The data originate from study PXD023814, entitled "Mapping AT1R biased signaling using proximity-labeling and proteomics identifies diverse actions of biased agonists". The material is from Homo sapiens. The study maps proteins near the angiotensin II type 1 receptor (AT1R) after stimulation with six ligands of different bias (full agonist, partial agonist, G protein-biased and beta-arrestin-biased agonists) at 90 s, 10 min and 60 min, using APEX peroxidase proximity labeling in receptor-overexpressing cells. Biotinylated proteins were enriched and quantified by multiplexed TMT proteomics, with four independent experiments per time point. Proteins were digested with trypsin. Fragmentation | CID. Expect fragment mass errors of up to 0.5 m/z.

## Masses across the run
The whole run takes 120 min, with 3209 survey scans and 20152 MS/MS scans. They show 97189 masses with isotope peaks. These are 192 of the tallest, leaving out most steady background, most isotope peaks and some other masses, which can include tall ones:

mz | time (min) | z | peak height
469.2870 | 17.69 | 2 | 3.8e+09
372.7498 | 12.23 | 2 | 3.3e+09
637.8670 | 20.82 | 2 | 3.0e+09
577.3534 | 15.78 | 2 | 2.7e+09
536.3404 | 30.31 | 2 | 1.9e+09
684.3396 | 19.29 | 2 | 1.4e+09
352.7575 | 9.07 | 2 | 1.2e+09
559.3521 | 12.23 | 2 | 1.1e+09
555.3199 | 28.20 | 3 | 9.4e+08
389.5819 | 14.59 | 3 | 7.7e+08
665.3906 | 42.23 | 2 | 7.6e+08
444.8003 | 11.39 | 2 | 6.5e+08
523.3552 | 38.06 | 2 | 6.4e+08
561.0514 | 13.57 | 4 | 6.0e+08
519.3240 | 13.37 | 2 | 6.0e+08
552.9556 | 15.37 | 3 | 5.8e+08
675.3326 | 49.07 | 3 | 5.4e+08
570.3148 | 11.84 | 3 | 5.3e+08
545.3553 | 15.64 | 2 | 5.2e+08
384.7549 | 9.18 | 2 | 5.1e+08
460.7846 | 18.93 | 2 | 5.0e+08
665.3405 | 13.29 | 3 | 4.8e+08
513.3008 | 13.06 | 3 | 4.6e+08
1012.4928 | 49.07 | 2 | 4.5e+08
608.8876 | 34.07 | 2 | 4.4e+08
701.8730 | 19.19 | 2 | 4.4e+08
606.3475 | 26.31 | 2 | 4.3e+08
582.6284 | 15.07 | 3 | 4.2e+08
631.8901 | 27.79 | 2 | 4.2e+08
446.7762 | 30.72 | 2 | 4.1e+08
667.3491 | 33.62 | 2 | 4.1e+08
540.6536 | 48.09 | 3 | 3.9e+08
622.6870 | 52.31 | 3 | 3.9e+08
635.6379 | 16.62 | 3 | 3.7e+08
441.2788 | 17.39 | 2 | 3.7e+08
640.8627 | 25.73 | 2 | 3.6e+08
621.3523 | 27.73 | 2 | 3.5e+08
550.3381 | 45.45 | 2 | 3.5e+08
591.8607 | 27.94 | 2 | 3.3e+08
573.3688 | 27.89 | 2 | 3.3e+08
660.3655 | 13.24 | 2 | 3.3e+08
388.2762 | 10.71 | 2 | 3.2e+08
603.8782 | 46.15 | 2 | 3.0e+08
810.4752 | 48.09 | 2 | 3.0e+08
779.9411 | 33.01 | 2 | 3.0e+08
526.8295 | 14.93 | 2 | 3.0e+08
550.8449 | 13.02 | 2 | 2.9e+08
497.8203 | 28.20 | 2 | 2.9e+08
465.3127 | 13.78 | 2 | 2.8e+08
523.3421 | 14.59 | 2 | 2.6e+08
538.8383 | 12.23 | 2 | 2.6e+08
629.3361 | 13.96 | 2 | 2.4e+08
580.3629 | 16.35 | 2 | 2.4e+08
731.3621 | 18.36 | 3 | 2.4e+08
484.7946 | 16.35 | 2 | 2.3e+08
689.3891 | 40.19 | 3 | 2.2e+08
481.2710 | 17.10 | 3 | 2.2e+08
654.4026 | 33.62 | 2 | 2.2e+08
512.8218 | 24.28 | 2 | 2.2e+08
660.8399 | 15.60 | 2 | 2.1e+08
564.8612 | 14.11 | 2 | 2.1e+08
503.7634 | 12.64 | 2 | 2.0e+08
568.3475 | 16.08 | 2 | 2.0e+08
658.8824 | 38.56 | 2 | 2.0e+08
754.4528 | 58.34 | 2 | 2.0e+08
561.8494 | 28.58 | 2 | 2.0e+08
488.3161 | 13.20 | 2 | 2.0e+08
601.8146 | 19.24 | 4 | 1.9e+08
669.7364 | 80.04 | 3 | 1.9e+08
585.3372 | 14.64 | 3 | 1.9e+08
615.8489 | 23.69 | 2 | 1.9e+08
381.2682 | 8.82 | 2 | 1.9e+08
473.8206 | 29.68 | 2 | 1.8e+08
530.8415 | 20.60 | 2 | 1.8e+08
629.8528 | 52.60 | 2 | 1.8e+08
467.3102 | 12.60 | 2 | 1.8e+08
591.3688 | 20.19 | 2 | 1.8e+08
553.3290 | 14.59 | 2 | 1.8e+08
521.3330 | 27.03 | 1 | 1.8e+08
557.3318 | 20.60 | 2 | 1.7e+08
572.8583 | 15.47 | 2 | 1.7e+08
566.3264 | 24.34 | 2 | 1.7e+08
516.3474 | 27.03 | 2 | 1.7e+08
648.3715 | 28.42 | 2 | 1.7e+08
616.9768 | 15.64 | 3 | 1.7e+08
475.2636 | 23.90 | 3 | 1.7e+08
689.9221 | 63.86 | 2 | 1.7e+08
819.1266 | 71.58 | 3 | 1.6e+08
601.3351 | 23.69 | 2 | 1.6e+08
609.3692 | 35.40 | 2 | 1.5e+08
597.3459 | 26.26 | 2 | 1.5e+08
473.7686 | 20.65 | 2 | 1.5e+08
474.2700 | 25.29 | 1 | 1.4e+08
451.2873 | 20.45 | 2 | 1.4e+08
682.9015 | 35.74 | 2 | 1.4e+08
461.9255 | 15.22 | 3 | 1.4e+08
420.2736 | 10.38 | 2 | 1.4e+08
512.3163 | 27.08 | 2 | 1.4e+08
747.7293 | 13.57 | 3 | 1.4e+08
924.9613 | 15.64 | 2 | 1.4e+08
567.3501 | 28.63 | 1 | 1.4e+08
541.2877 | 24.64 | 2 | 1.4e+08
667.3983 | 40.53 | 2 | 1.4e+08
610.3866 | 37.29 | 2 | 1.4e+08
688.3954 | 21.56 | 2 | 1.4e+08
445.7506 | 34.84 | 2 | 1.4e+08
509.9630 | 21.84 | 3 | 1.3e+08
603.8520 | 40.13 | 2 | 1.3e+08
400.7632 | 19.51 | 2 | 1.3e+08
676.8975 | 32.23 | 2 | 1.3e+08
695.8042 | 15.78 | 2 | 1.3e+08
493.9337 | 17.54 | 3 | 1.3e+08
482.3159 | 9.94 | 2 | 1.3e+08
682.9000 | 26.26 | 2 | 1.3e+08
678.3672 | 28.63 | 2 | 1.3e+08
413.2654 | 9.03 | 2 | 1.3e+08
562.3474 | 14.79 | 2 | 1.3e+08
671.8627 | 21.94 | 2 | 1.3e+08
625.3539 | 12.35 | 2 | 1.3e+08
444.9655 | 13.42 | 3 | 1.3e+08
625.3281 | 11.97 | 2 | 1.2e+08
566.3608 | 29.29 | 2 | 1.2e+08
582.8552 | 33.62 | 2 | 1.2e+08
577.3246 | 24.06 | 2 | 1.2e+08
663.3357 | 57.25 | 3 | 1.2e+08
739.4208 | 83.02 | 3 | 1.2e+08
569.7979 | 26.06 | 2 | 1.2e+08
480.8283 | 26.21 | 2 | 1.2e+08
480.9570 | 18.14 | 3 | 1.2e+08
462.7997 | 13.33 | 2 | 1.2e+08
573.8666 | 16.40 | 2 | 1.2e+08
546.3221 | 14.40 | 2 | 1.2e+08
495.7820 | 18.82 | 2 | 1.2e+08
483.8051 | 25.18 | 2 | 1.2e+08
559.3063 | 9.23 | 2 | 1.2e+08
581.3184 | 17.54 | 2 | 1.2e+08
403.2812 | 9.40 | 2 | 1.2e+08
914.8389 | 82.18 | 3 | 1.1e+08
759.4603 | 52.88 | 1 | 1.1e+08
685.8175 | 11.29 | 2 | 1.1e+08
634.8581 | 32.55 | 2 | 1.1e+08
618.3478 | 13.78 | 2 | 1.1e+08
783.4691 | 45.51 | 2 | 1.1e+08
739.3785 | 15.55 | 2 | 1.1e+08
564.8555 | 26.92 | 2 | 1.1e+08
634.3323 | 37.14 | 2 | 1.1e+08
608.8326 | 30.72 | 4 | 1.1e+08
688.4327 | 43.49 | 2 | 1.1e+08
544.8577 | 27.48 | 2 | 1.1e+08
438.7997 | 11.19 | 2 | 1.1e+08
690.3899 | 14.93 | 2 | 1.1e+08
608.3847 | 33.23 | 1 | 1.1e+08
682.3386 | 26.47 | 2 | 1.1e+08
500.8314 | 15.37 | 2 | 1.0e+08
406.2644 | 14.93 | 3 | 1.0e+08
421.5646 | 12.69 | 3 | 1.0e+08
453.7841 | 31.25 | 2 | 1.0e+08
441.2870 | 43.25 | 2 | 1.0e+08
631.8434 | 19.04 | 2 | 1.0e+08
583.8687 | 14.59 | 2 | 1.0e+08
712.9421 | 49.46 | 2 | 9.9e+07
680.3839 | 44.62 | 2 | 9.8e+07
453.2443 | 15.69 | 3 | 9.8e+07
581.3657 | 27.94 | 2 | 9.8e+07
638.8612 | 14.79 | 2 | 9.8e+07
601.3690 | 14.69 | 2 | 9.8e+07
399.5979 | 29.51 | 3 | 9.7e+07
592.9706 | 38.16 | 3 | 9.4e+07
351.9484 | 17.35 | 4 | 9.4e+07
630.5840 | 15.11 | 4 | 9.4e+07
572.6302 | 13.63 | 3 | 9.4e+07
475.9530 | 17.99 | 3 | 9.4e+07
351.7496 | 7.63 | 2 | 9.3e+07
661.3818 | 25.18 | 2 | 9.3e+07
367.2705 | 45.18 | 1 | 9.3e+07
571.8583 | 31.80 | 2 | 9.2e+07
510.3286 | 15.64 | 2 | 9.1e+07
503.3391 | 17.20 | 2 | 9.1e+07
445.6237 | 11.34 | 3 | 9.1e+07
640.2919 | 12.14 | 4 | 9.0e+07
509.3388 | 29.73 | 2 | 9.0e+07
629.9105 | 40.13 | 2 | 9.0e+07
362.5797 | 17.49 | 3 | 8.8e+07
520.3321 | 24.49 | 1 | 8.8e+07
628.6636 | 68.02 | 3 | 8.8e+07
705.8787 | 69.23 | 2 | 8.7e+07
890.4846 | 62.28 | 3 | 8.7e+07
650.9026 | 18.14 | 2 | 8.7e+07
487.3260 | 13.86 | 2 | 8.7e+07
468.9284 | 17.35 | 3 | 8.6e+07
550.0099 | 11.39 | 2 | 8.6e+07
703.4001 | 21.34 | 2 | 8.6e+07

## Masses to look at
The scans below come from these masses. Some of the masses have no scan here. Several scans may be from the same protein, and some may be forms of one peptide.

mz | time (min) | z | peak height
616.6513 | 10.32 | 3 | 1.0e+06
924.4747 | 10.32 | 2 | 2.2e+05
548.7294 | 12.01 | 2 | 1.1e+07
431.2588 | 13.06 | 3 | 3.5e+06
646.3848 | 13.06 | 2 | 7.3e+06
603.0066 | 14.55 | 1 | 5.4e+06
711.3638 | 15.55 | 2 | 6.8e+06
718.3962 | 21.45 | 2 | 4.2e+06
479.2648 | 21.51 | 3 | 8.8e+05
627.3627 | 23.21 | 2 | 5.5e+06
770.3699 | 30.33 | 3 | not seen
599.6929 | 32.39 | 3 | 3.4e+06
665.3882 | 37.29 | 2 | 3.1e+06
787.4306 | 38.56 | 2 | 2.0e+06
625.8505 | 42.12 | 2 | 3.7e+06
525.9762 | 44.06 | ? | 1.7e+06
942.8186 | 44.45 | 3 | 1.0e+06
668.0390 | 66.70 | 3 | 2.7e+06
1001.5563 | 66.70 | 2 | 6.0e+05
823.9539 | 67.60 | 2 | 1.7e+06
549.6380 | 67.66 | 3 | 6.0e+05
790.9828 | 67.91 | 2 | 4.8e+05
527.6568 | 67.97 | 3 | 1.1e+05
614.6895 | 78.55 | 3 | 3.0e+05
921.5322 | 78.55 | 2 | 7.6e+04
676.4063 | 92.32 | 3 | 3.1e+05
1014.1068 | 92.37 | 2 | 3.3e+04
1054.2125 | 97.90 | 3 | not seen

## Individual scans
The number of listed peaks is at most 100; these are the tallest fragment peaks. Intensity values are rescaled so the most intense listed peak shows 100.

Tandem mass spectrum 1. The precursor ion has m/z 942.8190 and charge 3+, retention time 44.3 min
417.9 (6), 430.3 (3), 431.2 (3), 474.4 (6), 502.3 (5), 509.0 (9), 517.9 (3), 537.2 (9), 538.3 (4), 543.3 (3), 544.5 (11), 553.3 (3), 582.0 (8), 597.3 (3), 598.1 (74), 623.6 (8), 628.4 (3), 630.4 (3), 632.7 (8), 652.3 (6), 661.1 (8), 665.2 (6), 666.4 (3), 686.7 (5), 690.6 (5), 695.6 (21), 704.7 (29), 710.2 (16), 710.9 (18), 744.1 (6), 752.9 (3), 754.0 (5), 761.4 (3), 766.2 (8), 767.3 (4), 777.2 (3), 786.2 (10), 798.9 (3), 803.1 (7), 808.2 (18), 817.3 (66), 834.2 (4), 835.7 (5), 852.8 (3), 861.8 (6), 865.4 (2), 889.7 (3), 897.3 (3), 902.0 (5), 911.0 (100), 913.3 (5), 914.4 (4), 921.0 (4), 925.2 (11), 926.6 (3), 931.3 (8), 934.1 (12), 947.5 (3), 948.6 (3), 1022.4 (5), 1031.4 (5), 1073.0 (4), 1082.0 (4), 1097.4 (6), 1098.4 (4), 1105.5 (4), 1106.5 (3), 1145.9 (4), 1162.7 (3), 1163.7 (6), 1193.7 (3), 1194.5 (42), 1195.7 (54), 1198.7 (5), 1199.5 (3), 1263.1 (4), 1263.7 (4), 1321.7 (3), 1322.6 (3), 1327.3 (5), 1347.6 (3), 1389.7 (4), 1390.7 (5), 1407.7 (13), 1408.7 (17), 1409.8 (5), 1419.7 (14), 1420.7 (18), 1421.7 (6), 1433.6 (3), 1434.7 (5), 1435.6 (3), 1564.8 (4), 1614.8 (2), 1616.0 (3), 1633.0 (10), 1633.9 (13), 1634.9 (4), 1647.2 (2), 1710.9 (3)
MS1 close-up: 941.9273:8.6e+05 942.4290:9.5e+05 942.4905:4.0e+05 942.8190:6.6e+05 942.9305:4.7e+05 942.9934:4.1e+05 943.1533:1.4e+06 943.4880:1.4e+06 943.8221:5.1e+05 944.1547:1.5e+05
Assignments: 431.2 is y3 | 502.3 is y4 | 665.2 is y5 | 766.2 is y6 | 913.3 is y7 | 1194.5 is y10 | 598.1 is y10++ | 1419.7 is y12 | 710.2 is y12++ | 754.0 is y13++ | 537.2 is b3 | 947.5 is b7 | 1105.5 is b9 | 1162.7 is b10 | 1263.7 is b11 | 1407.7 is b13 | 704.7 is b13++ | 752.9 is b14++ | 1633.0 is b15 | 817.3 is b15++ | 1198.7 is b22++ | 544.5 is b9-H2O++ | 695.6 is b13-H2O++ | 538.3 is b3 13C | 666.4 is y5 13C | 767.3 is y6 13C | 1106.5 is b9 13C
ID: (tmt)-LGHPEALSAGTGSPQPPSFTYAQQR, 99%
Protein: Zyxin (ZYX, Q15942)

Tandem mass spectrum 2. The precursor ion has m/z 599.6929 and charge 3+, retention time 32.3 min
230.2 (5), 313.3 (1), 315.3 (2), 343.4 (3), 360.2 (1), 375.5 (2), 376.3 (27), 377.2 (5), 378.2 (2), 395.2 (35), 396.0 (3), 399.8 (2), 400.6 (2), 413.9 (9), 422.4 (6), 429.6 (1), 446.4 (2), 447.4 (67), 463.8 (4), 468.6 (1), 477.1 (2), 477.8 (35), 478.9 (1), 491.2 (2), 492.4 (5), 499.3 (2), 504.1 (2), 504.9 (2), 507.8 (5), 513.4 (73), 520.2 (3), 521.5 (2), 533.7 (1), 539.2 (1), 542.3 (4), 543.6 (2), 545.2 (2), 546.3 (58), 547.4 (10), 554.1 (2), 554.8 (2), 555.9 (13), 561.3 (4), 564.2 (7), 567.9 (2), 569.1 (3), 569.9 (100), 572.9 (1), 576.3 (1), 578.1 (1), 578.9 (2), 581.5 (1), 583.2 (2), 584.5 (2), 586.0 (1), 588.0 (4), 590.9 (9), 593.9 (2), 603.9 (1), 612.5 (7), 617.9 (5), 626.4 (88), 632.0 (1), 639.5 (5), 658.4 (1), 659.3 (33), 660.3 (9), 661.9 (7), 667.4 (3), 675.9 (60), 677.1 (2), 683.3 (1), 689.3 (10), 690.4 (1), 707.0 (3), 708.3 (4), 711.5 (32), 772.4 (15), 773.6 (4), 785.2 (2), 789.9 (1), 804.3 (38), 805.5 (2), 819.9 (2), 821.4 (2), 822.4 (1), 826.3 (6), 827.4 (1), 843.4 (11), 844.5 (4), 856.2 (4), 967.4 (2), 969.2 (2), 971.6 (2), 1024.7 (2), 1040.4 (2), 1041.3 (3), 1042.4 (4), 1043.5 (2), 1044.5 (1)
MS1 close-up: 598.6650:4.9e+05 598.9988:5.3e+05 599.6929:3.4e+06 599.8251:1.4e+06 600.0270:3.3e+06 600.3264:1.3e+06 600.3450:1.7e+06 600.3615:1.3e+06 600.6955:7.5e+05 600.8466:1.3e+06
Assignments: 376.3 is y1 | 447.4 is y2 | 546.3 is y3 | 659.3 is y4 | 772.4 is y5 | 843.4 is y6 | 422.4 is y6++ | 971.6 is y7 | 554.8 is y8++ | 689.3 is b5 | 826.3 is b6 | 413.9 is b6++ | 477.8 is b7++ | 513.4 is b8++ | 569.9 is b9++ | 675.9 is b11++ | 711.5 is b12++ | 377.2 is y1 13C | 547.4 is y3 13C | 660.3 is y4 13C | 690.4 is b5 13C | 773.6 is y5 13C | 827.4 is b6 13C | 844.5 is y6 13C
ID: (tmt)-DTTAAHQALLVAK(tmt), 99%
Protein: Solute carrier family 12 member 7 (SLC12A7, Q9Y666)

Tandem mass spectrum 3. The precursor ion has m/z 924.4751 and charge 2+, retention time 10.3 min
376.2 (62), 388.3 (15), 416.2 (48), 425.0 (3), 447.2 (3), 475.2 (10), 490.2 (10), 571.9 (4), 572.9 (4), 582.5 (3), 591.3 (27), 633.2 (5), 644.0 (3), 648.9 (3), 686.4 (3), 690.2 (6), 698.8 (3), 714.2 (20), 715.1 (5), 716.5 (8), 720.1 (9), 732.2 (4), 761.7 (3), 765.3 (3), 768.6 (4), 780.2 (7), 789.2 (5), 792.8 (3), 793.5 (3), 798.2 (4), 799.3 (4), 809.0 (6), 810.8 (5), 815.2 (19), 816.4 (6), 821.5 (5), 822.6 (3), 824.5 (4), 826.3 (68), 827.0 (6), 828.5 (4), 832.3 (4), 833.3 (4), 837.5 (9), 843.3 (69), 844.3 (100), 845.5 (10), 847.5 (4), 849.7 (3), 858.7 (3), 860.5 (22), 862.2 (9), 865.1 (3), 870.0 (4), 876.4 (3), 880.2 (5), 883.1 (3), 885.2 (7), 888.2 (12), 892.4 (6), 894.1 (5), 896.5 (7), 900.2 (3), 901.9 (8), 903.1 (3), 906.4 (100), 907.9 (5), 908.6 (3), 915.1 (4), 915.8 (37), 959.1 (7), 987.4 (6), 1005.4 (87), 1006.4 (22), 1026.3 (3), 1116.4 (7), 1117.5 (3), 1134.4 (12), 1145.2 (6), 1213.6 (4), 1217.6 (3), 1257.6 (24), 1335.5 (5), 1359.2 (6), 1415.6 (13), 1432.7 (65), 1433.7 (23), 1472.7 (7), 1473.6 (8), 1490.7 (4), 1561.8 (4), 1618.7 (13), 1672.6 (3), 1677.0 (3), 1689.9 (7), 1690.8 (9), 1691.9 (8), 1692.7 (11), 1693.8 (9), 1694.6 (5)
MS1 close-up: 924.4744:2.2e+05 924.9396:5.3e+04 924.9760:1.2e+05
Assignments: 376.2 is y1 | 490.2 is y2 | 591.3 is y3 | 720.1 is y4 | 821.5 is y5 | 1005.4 is y7 | 1134.4 is y8 | 1335.5 is y10 | 1432.7 is y11 | 1561.8 is y12 | 416.2 is b2 | 714.2 is b5 | 843.3 is b6 | 1257.6 is b10 | 1472.7 is b12 | 987.4 is y7-H2O | 1415.6 is y11-NH3 | 826.3 is b6-NH3 | 388.3 is a2 | 686.4 is a5 | 915.8 is p-H2O++ | 715.1 is b5 13C | 822.6 is y5 13C | 1006.4 is y7 13C | 1433.7 is y11 13C
ID: (tmt)-GEPSNEPSTETNK(tmt), 99%
Protein: Zinc transporter ZIP10 (SLC39A10, Q9ULF5)

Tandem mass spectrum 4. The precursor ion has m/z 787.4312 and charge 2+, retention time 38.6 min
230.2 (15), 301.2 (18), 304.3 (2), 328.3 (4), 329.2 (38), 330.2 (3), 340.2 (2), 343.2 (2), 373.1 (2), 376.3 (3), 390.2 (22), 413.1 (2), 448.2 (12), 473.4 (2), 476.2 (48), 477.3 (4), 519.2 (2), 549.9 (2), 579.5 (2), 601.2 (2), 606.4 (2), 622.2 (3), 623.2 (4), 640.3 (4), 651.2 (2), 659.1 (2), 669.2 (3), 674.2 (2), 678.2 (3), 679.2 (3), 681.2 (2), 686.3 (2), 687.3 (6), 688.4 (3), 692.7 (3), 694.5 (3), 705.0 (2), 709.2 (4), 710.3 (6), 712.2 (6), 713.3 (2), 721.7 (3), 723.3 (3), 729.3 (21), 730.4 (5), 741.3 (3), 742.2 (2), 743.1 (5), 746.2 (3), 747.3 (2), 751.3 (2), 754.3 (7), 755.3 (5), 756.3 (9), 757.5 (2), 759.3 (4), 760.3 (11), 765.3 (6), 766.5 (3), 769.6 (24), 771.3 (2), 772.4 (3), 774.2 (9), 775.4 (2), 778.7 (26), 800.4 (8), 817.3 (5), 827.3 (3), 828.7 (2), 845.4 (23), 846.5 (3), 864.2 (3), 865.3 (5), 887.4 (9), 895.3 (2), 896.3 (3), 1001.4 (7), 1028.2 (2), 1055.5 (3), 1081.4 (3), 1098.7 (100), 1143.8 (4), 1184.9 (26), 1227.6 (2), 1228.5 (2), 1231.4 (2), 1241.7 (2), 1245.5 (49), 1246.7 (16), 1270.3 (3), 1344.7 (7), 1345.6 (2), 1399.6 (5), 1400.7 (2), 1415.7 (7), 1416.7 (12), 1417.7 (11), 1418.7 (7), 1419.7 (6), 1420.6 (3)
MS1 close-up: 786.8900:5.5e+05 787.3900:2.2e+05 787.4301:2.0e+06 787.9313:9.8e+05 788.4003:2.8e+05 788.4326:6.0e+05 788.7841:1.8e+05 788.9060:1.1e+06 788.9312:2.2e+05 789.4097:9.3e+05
Assignments: 390.2 is y4 | 519.2 is y5 | 729.3 is y7 | 800.4 is y8 | 887.4 is y9 | 1001.4 is y10 | 1098.7 is y11 | 1245.5 is y12 | 329.2 is b1 | 476.2 is b2 | 687.3 is b4 | 774.2 is b5 | 845.4 is b6 | 1055.5 is b8 | 1184.9 is b9 | 1241.7 is b10 | 1399.6 is b12 | 373.1 is y4-NH3 | 1081.4 is y11-NH3 | 1228.5 is y12-NH3 | 669.2 is b4-H2O | 756.3 is b5-H2O | 827.3 is b6-H2O | 301.2 is a1 | 448.2 is a2 | 778.7 is p-H2O++ | 477.3 is b2 13C | 688.4 is b4 13C | 730.4 is y7 13C | 775.4 is b5 13C | 846.5 is b6 13C | 1246.7 is y12 13C | 1400.7 is b12 13C
ID: (tmt)-VFPNSAPLEGGTR, 99%
Protein: Hepatocyte growth factor receptor (MET, P08581)

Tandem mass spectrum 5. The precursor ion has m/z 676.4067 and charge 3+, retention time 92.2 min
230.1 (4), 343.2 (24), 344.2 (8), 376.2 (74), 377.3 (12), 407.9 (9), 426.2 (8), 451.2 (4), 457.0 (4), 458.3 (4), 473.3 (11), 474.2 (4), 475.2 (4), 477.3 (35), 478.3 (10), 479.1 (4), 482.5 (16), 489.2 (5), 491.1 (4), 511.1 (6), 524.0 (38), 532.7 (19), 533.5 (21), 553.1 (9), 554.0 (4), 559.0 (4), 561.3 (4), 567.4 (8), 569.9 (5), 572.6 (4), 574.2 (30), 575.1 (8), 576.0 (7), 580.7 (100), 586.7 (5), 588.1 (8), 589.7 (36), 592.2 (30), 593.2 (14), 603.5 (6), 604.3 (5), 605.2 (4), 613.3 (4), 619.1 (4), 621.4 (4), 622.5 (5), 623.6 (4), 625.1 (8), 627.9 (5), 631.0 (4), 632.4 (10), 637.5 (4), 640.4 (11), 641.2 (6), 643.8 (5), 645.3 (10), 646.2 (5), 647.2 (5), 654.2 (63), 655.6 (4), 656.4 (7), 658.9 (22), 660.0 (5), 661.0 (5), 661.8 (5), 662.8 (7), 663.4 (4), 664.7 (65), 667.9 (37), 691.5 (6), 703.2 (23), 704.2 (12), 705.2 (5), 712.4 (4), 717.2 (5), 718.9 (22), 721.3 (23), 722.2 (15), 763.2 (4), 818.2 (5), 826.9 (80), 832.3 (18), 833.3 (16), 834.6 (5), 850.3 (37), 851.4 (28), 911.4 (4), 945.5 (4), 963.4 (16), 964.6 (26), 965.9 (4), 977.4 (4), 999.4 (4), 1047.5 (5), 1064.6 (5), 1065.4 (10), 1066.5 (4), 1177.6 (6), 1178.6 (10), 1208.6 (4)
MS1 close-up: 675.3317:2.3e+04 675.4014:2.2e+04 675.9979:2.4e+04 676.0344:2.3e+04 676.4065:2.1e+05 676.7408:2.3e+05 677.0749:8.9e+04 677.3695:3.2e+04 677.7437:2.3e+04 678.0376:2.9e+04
Assignments: 376.2 is y1 | 477.3 is y2 | 592.2 is y3 | 721.3 is y4 | 850.3 is y5 | 963.4 is y6 | 343.2 is b1 | 553.1 is b3 | 640.4 is b4 | 654.2 is b10++ | 718.9 is b11++ | 826.9 is b13++ | 574.2 is y3-H2O | 703.2 is y4-H2O | 482.5 is b7++ or y6++ | 532.7 is y7++ or b8++ | 589.7 is y8++ or b9++ | 832.3 is y5-H2O or b6-H2O | 377.3 is y1 13C | 478.3 is y2 13C | 554.0 is b3 13C | 575.1 is y3-H2O 13C | 593.2 is y3 13C | 641.2 is b4 13C | 704.2 is y4-H2O 13C
ID: (tmt)-LPLSPIITLEEDTK(tmt), 99%
Protein: NHS-like protein 2 (NHSL2, Q5HYW2)

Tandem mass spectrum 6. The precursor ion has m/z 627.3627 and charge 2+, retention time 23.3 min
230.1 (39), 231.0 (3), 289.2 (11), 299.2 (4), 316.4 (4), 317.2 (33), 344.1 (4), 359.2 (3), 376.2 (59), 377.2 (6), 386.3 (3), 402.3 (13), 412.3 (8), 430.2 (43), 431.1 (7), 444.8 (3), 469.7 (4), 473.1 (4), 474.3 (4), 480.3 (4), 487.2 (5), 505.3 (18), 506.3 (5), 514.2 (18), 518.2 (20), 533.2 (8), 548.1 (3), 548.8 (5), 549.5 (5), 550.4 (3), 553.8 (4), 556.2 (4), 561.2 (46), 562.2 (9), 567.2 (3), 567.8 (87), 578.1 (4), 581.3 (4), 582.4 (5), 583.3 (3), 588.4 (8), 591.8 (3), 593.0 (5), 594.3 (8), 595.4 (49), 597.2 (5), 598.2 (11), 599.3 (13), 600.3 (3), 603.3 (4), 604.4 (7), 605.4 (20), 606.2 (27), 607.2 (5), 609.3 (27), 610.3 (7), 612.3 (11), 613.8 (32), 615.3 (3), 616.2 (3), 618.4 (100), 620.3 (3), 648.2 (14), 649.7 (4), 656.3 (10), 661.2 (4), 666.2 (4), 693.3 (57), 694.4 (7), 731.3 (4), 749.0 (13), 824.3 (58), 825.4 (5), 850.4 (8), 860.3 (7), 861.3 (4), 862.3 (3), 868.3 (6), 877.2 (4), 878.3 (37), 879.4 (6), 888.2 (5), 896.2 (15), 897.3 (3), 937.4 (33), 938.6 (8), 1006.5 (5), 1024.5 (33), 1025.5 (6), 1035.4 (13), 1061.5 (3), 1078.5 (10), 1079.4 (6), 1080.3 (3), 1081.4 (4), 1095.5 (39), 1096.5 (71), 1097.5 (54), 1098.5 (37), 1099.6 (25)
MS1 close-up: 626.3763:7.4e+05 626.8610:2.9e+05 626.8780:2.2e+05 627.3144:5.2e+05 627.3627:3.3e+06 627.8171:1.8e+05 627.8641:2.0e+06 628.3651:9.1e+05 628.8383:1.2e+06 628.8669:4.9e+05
Assignments: 376.2 is y1 | 505.3 is y2 | 606.2 is y3 | 693.3 is y4 | 824.3 is y5 | 937.4 is y6 | 317.2 is b1 | 430.2 is b2 | 561.2 is b3 | 648.2 is b4 | 878.3 is b6 | 359.2 is y1-NH3 | 487.2 is y2-H2O | 731.3 is b5-H2O | 860.3 is b6-H2O | 289.2 is a1 | 402.3 is a2 | 533.2 is a3 | 850.4 is a6 | 618.4 is p-H2O++ | 377.2 is y1 13C | 431.1 is b2 13C | 506.3 is y2 13C | 562.2 is b3 13C | 607.2 is y3 13C | 694.4 is y4 13C | 825.4 is y5 13C | 861.3 is b6-H2O 13C | 879.4 is b6 13C
ID: (tmt)-SLMSTEK(tmt), 99%
Protein: Solute carrier family 12 member 7 (SLC12A7, Q9Y666)

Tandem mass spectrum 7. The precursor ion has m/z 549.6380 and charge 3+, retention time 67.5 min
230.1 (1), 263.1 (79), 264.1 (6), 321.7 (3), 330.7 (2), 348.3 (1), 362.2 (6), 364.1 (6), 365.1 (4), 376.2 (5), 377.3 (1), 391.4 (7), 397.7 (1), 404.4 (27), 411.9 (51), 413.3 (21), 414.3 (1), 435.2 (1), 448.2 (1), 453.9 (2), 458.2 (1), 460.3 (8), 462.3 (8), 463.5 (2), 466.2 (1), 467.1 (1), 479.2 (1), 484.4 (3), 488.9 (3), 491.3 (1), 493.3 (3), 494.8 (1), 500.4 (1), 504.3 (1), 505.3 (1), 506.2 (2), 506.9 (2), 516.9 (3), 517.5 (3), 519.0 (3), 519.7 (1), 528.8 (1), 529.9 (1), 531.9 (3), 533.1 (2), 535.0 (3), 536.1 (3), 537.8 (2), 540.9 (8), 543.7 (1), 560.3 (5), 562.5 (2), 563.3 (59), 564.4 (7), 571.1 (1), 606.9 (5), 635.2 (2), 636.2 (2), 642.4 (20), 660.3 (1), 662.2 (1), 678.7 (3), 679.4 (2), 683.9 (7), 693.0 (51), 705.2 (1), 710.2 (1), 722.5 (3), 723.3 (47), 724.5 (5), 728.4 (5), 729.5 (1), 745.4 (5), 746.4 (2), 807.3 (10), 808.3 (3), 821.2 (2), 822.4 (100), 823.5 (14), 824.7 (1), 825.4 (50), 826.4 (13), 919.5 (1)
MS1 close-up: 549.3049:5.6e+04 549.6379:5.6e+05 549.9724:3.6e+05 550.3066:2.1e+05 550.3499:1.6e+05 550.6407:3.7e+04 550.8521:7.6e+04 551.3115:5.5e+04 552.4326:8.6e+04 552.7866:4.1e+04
Assignments: 263.1 is y2 | 364.1 is y3 | 728.4 is y7 | 825.4 is y8 | 560.3 is b4 | 723.3 is b5 | 822.4 is b6 | 411.9 is b6++ | 460.3 is b7++ | 606.9 is b10++ | 642.4 is b11++ | 693.0 is b12++ | 404.4 is y8-H2O++ | 724.5 is b5 13C | 729.5 is y7 13C | 823.5 is b6 13C | 826.4 is y8 13C
ID: (tmt)-VSSGYVPPPVATPF, 99%
Protein: Zyxin (ZYX, Q15942)

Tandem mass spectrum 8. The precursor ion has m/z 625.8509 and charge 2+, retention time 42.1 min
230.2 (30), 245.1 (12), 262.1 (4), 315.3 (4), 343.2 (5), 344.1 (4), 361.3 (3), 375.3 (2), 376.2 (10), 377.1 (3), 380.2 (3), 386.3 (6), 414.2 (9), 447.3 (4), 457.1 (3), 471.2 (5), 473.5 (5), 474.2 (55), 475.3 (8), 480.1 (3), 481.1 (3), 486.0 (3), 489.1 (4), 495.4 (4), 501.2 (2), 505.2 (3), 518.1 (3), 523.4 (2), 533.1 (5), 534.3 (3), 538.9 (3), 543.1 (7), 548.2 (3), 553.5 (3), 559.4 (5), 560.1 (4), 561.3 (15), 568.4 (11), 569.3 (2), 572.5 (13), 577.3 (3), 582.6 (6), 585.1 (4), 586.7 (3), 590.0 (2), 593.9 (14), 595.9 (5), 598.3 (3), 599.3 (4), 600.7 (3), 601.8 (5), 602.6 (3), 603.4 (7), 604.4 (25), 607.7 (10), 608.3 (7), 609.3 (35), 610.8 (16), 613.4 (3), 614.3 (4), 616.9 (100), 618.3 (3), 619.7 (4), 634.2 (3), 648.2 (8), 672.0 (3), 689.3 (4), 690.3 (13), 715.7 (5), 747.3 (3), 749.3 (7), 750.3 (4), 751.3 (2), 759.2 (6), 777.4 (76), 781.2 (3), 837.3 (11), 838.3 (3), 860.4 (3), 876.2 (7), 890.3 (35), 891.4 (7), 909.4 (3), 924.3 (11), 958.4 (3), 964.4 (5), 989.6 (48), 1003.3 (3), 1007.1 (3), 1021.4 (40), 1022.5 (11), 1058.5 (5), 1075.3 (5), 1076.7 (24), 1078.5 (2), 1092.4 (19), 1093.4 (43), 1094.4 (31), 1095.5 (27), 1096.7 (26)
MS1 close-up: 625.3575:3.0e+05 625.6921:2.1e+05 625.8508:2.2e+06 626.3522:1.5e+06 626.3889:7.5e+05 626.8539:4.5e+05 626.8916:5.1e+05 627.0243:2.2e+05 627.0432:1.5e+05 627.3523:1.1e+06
Assignments: 262.1 is y2 | 361.3 is y3 | 474.2 is y4 | 603.4 is y5 | 690.3 is y6 | 837.3 is y7 | 924.3 is y8 | 414.2 is b2 | 561.3 is b3 | 648.2 is b4 | 777.4 is b5 | 890.3 is b6 | 989.6 is b7 | 1076.7 is b8 | 245.1 is y2-NH3 | 343.2 is y3-H2O | 543.1 is b3-H2O | 1058.5 is b8-H2O | 386.3 is a2 | 616.9 is p-H2O++ | 475.3 is y4 13C | 838.3 is y7 13C | 891.4 is b6 13C
ID: (tmt)-PSFSELVSR, 99%
Protein: Hepatocyte growth factor receptor (MET, P08581)

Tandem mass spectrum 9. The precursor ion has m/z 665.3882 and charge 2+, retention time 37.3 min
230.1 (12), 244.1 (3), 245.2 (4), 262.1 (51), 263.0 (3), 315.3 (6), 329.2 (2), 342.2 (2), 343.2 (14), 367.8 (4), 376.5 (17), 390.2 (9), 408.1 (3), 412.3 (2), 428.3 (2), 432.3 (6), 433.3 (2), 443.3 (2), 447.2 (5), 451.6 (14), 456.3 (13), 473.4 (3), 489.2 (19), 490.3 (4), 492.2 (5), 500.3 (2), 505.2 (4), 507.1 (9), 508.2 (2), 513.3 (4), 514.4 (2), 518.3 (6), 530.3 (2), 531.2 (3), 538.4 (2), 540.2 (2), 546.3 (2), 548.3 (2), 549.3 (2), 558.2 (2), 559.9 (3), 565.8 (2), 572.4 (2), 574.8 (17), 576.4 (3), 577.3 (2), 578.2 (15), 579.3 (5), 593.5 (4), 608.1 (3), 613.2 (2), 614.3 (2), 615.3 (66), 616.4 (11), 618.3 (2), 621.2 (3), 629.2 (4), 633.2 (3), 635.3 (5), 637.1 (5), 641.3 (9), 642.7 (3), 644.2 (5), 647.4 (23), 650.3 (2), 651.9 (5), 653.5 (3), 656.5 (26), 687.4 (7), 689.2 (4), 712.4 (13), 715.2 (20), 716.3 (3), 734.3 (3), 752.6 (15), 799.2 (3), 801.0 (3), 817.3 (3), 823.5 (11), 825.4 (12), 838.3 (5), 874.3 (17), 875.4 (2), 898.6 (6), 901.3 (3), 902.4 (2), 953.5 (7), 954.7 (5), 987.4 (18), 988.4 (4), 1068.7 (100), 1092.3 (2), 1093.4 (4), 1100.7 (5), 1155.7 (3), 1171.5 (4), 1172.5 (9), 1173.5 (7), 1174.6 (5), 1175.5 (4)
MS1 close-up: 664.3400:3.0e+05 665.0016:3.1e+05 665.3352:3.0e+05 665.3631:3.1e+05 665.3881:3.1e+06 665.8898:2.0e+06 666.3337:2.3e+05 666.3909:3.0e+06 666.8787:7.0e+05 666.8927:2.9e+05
Assignments: 262.1 is y2 | 505.2 is y4 | 618.3 is y5 | 689.2 is y6 | 817.3 is y7 | 874.3 is y8 | 987.4 is y9 | 343.2 is b1 | 456.3 is b2 | 513.3 is b3 | 641.3 is b4 | 712.4 is b5 | 825.4 is b6 | 953.5 is b7 | 1068.7 is b8 | 1155.7 is b9 | 244.1 is y2-H2O | 315.3 is a1 | 428.3 is a2 | 656.5 is p-H2O++ | 514.4 is b3 13C | 875.4 is y8 13C | 988.4 is y9 13C
ID: (tmt)-LLGQALQDSR, 99%
Protein: Thioredoxin reductase 1, cytoplasmic (TXNRD1, Q16881)

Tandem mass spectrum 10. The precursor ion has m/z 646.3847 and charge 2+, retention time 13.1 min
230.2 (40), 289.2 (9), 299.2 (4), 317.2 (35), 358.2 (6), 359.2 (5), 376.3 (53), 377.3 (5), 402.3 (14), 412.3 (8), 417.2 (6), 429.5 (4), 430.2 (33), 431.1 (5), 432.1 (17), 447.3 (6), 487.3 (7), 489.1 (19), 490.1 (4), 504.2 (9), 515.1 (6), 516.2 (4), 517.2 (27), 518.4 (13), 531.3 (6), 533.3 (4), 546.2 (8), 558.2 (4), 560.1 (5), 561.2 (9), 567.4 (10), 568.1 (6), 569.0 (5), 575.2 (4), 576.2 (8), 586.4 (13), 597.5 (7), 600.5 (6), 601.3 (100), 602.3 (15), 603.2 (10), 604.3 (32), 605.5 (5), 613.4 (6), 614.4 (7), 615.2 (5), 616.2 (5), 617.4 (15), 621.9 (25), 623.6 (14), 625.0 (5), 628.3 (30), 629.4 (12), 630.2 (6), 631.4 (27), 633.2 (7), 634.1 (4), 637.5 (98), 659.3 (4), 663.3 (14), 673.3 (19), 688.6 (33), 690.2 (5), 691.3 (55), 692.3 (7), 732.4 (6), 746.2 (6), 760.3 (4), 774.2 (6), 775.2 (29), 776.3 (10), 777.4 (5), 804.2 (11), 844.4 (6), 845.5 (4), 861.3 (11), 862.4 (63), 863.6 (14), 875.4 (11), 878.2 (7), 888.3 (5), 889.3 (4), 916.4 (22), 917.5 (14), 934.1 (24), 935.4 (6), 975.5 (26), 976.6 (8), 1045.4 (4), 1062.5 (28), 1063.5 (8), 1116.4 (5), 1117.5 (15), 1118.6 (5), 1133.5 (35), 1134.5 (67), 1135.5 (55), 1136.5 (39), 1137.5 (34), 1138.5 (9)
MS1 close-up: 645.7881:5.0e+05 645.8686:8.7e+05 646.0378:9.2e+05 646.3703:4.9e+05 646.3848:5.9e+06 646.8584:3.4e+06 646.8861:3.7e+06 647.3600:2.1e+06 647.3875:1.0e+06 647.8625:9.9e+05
Assignments: 376.3 is y1 | 504.2 is y2 | 601.3 is y3 | 862.4 is y6 | 975.5 is y7 | 317.2 is b1 | 430.2 is b2 | 517.2 is b3 | 604.3 is b4 | 691.3 is b5 | 916.4 is b7 | 358.2 is y1-H2O | 487.3 is y2-NH3 | 844.4 is y6-H2O | 412.3 is b2-H2O | 586.4 is b4-H2O | 673.3 is b5-H2O | 289.2 is a1 | 402.3 is a2 | 663.3 is a5 | 637.5 is p-H2O++ | 377.3 is y1 13C | 431.1 is b2 13C | 602.3 is y3 13C | 692.3 is b5 13C | 845.5 is y6-H2O 13C | 917.5 is b7 13C | 976.6 is y7 13C
ID: (tmt)-SISSSPQK(tmt), 99%
Protein: Ubiquitin-associated protein 2-like (UBAP2L, Q14157)

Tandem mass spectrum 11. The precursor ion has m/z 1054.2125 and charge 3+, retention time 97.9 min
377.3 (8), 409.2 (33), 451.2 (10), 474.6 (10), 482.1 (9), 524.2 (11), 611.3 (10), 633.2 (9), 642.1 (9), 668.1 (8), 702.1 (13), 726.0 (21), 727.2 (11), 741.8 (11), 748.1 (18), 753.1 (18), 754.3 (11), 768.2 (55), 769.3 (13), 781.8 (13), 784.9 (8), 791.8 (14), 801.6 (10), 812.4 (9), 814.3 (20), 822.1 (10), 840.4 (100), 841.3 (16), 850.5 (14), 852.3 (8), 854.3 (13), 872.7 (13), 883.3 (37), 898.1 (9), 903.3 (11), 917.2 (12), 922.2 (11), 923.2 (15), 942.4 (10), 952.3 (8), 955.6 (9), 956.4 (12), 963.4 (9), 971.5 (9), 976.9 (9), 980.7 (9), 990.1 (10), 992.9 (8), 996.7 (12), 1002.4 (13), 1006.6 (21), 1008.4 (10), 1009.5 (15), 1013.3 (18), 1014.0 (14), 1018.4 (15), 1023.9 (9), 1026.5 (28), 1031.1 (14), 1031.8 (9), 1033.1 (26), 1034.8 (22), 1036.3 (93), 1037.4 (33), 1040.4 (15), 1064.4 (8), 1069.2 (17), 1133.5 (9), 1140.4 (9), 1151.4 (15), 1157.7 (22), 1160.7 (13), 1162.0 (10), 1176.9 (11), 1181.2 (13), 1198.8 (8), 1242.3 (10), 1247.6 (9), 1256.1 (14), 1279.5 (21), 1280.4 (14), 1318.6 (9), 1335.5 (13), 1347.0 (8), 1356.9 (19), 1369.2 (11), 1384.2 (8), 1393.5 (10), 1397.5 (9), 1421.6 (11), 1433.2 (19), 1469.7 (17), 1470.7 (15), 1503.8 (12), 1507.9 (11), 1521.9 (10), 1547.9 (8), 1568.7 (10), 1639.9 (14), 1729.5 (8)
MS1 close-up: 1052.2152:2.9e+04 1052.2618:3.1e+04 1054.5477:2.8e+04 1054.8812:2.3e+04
Assignments: 409.2 is y3 | 524.2 is y4 | 768.2 is y6 | 883.3 is y7 | 1069.2 is y8 | 1140.4 is y9 | 1469.7 is y12 | 1568.7 is y13 | 784.9 is y13++ | 840.4 is b6 | 1151.4 is b9 | 1279.5 is b10 | 1393.5 is b11 | 1133.5 is b9-H2O | 769.3 is y6 13C | 841.3 is b6 13C | 1280.4 is b10 13C | 1470.7 is y12 13C
ID: (tmt)-LPDTALPTLQNGAAVTDLAWDPFDPHR, 99%
Protein: Coronin-7 (CORO7, P57737)

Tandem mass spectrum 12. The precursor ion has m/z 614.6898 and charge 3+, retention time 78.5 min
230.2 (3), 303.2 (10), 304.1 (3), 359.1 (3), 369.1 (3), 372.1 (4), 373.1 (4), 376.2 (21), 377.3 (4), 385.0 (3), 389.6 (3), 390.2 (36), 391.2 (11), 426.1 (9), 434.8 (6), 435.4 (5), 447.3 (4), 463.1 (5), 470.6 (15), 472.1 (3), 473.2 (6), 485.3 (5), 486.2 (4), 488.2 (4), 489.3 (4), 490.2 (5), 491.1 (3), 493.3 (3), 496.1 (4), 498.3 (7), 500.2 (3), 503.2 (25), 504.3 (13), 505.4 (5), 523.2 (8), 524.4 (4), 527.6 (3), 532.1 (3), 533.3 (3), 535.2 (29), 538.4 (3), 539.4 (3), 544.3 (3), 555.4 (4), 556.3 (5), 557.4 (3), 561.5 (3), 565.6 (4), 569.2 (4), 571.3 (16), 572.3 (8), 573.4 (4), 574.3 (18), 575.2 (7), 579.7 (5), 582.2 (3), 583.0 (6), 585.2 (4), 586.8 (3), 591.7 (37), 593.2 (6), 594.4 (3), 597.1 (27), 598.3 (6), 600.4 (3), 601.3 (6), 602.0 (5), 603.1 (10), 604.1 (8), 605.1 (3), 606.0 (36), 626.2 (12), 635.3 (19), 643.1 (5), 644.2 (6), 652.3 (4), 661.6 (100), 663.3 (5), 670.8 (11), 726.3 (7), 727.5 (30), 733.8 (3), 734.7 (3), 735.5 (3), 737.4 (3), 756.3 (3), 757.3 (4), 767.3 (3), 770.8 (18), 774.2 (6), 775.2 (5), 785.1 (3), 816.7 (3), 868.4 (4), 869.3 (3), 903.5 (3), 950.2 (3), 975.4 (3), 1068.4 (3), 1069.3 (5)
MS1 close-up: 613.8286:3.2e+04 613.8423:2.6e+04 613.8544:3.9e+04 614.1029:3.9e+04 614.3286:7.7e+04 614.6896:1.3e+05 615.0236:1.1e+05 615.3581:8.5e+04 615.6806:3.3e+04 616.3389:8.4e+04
Assignments: 303.2 is y2 | 390.2 is y3 | 503.2 is y4 | 574.3 is y5 | 903.5 is y8 | 544.3 is y10++ | 359.1 is b1 | 571.3 is b3 | 470.6 is b7++ | 591.7 is b9++ | 635.3 is b10++ | 670.8 is b11++ | 770.8 is b13++ | 556.3 is y5-H2O | 737.4 is b5-H2O | 661.6 is b11-H2O++ | 535.2 is b8++ or y10-H2O++ | 391.2 is y3 13C | 572.3 is b3 13C | 575.2 is y5 13C
ID: (tmt)-ELVPSLAEISALSQR, 99%
Protein: Isoform 2 of Pleckstrin homology domain-containing family H member 3 (PLEKHH3, Q7Z736-2) (or a close relative)

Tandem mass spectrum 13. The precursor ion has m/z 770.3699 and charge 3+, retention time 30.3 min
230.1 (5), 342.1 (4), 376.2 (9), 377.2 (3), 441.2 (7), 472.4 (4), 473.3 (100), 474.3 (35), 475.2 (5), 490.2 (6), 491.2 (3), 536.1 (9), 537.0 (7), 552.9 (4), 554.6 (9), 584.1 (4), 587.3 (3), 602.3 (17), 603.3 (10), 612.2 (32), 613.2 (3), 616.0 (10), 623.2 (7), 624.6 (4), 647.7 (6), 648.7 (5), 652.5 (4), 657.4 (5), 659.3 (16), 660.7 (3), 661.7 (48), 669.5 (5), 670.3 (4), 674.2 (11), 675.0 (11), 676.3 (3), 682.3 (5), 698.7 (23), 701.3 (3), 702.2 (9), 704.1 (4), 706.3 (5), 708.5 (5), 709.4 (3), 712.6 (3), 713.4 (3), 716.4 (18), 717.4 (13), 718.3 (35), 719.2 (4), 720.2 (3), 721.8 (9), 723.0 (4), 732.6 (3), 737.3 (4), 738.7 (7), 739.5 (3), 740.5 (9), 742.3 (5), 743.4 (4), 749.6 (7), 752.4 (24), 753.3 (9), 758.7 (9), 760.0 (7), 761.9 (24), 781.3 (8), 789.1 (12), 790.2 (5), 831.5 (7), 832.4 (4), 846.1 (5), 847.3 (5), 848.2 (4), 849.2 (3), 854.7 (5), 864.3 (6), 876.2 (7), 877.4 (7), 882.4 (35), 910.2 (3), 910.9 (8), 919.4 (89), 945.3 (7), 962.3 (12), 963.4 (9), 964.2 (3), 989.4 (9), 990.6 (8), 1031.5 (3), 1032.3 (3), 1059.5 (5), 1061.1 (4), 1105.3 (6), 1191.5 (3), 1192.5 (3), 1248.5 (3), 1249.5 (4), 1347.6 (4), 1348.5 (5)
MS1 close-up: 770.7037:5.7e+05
Assignments: 376.2 is y1 | 473.3 is y2 | 602.3 is y3 | 716.4 is y4 | 962.3 is y6 | 910.9 is y15++ | 718.3 is b5 | 876.2 is b7 | 989.4 is b8 | 1191.5 is b10 | 1248.5 is b11 | 1347.6 is b12 | 674.2 is b12++ | 919.4 is b16++ | 701.3 is b5-NH3 | 616.0 is b11-H2O++ | 377.2 is y1 13C | 474.3 is y2 13C | 719.2 is b5 13C | 963.4 is y6 13C
ID: (tmt)-N(deam)GSNDASLDSGVDMNEPK(tmt), 90%; (tmt)-NGSN(deam)DASLDSGVDMNEPK(tmt), 5%
Protein: Protein FAM171A1 (FAM171A1, Q5VUB5)

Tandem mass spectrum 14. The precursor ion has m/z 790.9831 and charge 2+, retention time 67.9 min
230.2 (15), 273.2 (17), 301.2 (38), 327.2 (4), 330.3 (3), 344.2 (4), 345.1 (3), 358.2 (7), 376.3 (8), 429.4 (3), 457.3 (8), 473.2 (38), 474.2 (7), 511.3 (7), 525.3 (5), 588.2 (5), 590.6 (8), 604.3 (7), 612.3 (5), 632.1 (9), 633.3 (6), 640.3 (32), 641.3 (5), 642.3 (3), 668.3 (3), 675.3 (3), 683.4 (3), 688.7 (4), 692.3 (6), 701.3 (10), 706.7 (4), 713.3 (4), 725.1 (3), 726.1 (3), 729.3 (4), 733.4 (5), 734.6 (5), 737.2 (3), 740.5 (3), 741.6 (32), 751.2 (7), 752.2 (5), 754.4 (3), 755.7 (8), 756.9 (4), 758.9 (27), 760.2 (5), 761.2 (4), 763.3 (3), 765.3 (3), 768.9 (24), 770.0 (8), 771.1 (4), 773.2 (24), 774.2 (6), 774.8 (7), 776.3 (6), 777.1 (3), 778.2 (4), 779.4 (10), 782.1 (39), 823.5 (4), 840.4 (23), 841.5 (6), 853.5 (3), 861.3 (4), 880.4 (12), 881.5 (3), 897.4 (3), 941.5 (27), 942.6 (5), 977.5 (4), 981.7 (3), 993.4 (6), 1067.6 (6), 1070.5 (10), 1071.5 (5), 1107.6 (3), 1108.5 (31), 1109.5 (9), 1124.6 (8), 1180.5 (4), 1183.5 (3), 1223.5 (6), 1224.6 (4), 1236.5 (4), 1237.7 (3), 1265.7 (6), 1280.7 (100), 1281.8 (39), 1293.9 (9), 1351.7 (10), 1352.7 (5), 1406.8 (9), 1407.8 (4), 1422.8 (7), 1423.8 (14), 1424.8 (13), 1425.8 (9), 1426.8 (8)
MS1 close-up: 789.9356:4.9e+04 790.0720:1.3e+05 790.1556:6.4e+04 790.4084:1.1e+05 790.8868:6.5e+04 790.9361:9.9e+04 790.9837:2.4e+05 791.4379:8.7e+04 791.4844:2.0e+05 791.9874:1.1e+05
Assignments: 840.4 is y7 | 941.5 is y8 | 1070.5 is y9 | 1280.7 is y11 | 301.2 is b1 | 511.3 is b3 | 640.3 is b4 | 741.6 is b5 | 1067.6 is b8 | 1180.5 is b9 | 1293.9 is b10 | 1406.8 is b11 | 823.5 is y7-NH3 | 632.1 is y11-H2O++ | 273.2 is a1 | 612.3 is a4 | 782.1 is p-H2O++ | 641.3 is b4 13C | 841.5 is y7 13C | 942.6 is y8 13C | 1071.5 is y9 13C | 1281.8 is y11 13C | 1407.8 is b11 13C
ID: (tmt)-APLETPTQLLLR, 99%
Protein: Isoform 2 of Pleckstrin homology domain-containing family H member 3 (PLEKHH3, Q7Z736-2) (or a close relative)

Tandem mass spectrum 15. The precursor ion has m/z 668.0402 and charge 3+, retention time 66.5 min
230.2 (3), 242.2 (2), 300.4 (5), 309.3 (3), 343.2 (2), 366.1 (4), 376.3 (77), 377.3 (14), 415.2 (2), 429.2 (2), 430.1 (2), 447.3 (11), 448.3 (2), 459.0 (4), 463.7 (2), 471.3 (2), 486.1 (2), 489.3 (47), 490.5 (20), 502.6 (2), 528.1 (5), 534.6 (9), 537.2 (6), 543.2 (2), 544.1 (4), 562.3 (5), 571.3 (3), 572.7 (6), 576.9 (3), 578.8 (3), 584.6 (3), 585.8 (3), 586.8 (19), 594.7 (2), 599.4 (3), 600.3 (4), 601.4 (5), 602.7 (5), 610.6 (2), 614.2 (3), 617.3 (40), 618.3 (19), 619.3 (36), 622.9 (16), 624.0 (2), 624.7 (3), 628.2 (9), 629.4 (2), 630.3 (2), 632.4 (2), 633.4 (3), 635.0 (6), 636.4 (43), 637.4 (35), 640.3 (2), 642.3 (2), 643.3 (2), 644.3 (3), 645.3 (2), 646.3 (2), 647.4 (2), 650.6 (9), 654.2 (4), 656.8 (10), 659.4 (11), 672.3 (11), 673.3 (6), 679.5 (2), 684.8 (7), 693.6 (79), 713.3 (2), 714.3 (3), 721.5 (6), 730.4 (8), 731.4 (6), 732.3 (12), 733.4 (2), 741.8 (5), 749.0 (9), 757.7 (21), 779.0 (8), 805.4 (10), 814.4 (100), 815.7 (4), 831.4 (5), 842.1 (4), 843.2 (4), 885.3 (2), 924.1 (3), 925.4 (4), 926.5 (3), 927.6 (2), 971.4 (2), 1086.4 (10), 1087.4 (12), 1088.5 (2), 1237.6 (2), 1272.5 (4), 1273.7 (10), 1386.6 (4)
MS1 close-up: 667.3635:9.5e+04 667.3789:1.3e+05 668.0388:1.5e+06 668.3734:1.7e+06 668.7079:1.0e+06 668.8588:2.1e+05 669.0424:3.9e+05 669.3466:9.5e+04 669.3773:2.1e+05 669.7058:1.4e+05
Assignments: 376.3 is y1 | 489.3 is y2 | 617.3 is y3 | 309.3 is y3++ | 730.4 is y4 | 343.2 is b1 | 571.3 is b3 | 672.3 is b4 | 1086.4 is b8 | 1272.5 is b9 | 636.4 is b9++ | 693.6 is b10++ | 757.7 is b11++ | 814.4 is b12++ | 599.4 is y3-H2O | 600.3 is y3-NH3 | 656.8 is y9-H2O++ | 534.6 is b8-H2O++ | 628.2 is b9-H2O++ or b9-NH3++ | 377.3 is y1 13C | 490.5 is y2 13C | 618.3 is y3 13C | 673.3 is b4 13C
ID: (tmt)-LNNTPDSDWLQLK(tmt), 99%
Protein: Zinc transporter ZIP10 (SLC39A10, Q9ULF5)

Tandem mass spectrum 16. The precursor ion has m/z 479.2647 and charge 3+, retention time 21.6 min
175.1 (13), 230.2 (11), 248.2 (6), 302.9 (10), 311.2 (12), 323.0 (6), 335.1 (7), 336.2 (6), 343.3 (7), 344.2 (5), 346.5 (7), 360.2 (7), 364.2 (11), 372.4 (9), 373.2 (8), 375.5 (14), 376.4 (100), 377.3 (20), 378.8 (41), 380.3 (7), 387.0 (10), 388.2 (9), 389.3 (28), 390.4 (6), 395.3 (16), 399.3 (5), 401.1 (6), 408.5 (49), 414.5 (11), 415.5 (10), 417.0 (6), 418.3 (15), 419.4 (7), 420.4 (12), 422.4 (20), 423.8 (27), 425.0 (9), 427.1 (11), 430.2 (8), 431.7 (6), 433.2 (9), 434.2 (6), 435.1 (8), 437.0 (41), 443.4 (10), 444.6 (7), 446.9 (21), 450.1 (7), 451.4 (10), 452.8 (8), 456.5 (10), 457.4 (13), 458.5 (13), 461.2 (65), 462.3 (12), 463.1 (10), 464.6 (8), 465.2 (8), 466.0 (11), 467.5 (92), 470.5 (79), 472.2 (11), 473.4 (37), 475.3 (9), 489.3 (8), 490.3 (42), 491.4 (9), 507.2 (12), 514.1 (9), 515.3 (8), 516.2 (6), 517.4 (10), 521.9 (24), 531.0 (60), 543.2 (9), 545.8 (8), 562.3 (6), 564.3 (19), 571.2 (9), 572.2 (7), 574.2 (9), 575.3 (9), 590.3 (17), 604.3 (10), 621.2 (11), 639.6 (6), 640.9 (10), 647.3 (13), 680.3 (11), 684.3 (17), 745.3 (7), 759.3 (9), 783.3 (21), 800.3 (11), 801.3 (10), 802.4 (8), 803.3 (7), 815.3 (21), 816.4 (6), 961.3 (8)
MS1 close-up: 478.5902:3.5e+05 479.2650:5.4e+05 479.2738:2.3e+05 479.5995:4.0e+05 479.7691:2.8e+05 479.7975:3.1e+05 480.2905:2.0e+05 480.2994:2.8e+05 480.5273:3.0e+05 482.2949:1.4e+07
Assignments: 376.4 is y1 | 490.3 is y2 | 621.2 is y3 | 395.3 is y5++ | 423.8 is y6++ | 590.3 is b3 | 647.3 is b4 | 815.3 is b6 | 408.5 is b6++ | 531.0 is b8++ | 604.3 is y3-NH3 | 399.3 is b6-H2O++ | 562.3 is a3 | 377.3 is y1 13C | 491.4 is y2 13C | 816.4 is b6 13C
ID: (tmt)-C(cam)TVGPAMNK(tmt), 99%
Protein: Hepatocyte growth factor receptor (MET, P08581)

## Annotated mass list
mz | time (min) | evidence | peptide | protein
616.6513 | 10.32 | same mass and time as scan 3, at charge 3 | (tmt)-GEPSNEPSTETNK(tmt) | SLC39A10
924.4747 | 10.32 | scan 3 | (tmt)-GEPSNEPSTETNK(tmt) | SLC39A10
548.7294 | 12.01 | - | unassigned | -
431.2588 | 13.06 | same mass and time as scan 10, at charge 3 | (tmt)-SISSSPQK(tmt) | UBAP2L
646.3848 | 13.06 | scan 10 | (tmt)-SISSSPQK(tmt) | UBAP2L
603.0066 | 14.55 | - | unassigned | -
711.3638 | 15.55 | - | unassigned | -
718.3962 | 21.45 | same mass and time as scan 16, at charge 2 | (tmt)-C(cam)TVGPAMNK(tmt) | MET
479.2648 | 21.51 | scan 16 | (tmt)-C(cam)TVGPAMNK(tmt) | MET
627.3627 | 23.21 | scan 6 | (tmt)-SLMSTEK(tmt) | SLC12A7
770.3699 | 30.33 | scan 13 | (tmt)-N(deam)GSNDASLDSGVDMNEPK(tmt) (site uncertain) | FAM171A1
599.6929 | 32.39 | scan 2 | (tmt)-DTTAAHQALLVAK(tmt) | SLC12A7
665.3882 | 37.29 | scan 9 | (tmt)-LLGQALQDSR | TXNRD1
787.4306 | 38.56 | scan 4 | (tmt)-VFPNSAPLEGGTR | MET
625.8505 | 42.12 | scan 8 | (tmt)-PSFSELVSR | MET
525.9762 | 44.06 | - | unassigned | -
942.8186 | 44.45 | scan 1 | (tmt)-LGHPEALSAGTGSPQPPSFTYAQQR | ZYX
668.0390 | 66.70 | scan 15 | (tmt)-LNNTPDSDWLQLK(tmt) | SLC39A10
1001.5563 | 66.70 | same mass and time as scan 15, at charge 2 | (tmt)-LNNTPDSDWLQLK(tmt) | SLC39A10
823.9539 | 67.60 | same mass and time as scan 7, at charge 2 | (tmt)-VSSGYVPPPVATPF | ZYX
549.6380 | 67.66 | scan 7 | (tmt)-VSSGYVPPPVATPF | ZYX
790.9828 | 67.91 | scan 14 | (tmt)-APLETPTQLLLR | PLEKHH3 (or a close relative)
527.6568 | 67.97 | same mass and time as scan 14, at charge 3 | (tmt)-APLETPTQLLLR | PLEKHH3 (or a close relative)
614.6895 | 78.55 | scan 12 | (tmt)-ELVPSLAEISALSQR | PLEKHH3 (or a close relative)
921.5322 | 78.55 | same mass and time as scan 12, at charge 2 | (tmt)-ELVPSLAEISALSQR | PLEKHH3 (or a close relative)
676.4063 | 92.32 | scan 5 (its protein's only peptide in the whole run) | (tmt)-LPLSPIITLEEDTK(tmt) | NHSL2 (rests on one peptide)
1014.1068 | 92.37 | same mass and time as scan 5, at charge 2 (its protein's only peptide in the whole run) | (tmt)-LPLSPIITLEEDTK(tmt) | NHSL2 (rests on one peptide)
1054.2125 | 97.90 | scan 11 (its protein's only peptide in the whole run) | (tmt)-LPDTALPTLQNGAAVTDLAWDPFDPHR | CORO7 (rests on one peptide)

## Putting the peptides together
- Scans 1 and 7: 2 peptides of Zyxin (ZYX, Q15942). These scans cover residues 168-181 and 296-320 of its 572 residues.
- Scans 2 and 6: 2 peptides of Solute carrier family 12 member 7 (SLC12A7, Q9Y666). These scans cover residues 751-757 and 817-829 of its 1083 residues.
- Scans 3 and 15: 2 peptides of Zinc transporter ZIP10 (SLC39A10, Q9ULF5). These scans cover residues 207-219 and 550-562 of its 831 residues.
- Scans 4, 8 and 16: 3 peptides of Hepatocyte growth factor receptor (MET, P08581). These scans cover residues 568-580, 624-632 and 1328-1336 of its 1390 residues.
- Scans 12 and 14: 2 peptides of Isoform 2 of Pleckstrin homology domain-containing family H member 3 (PLEKHH3, Q7Z736-2). These scans cover residues 202-213 and 387-401 of its 733 residues. Each could also come from a close relative.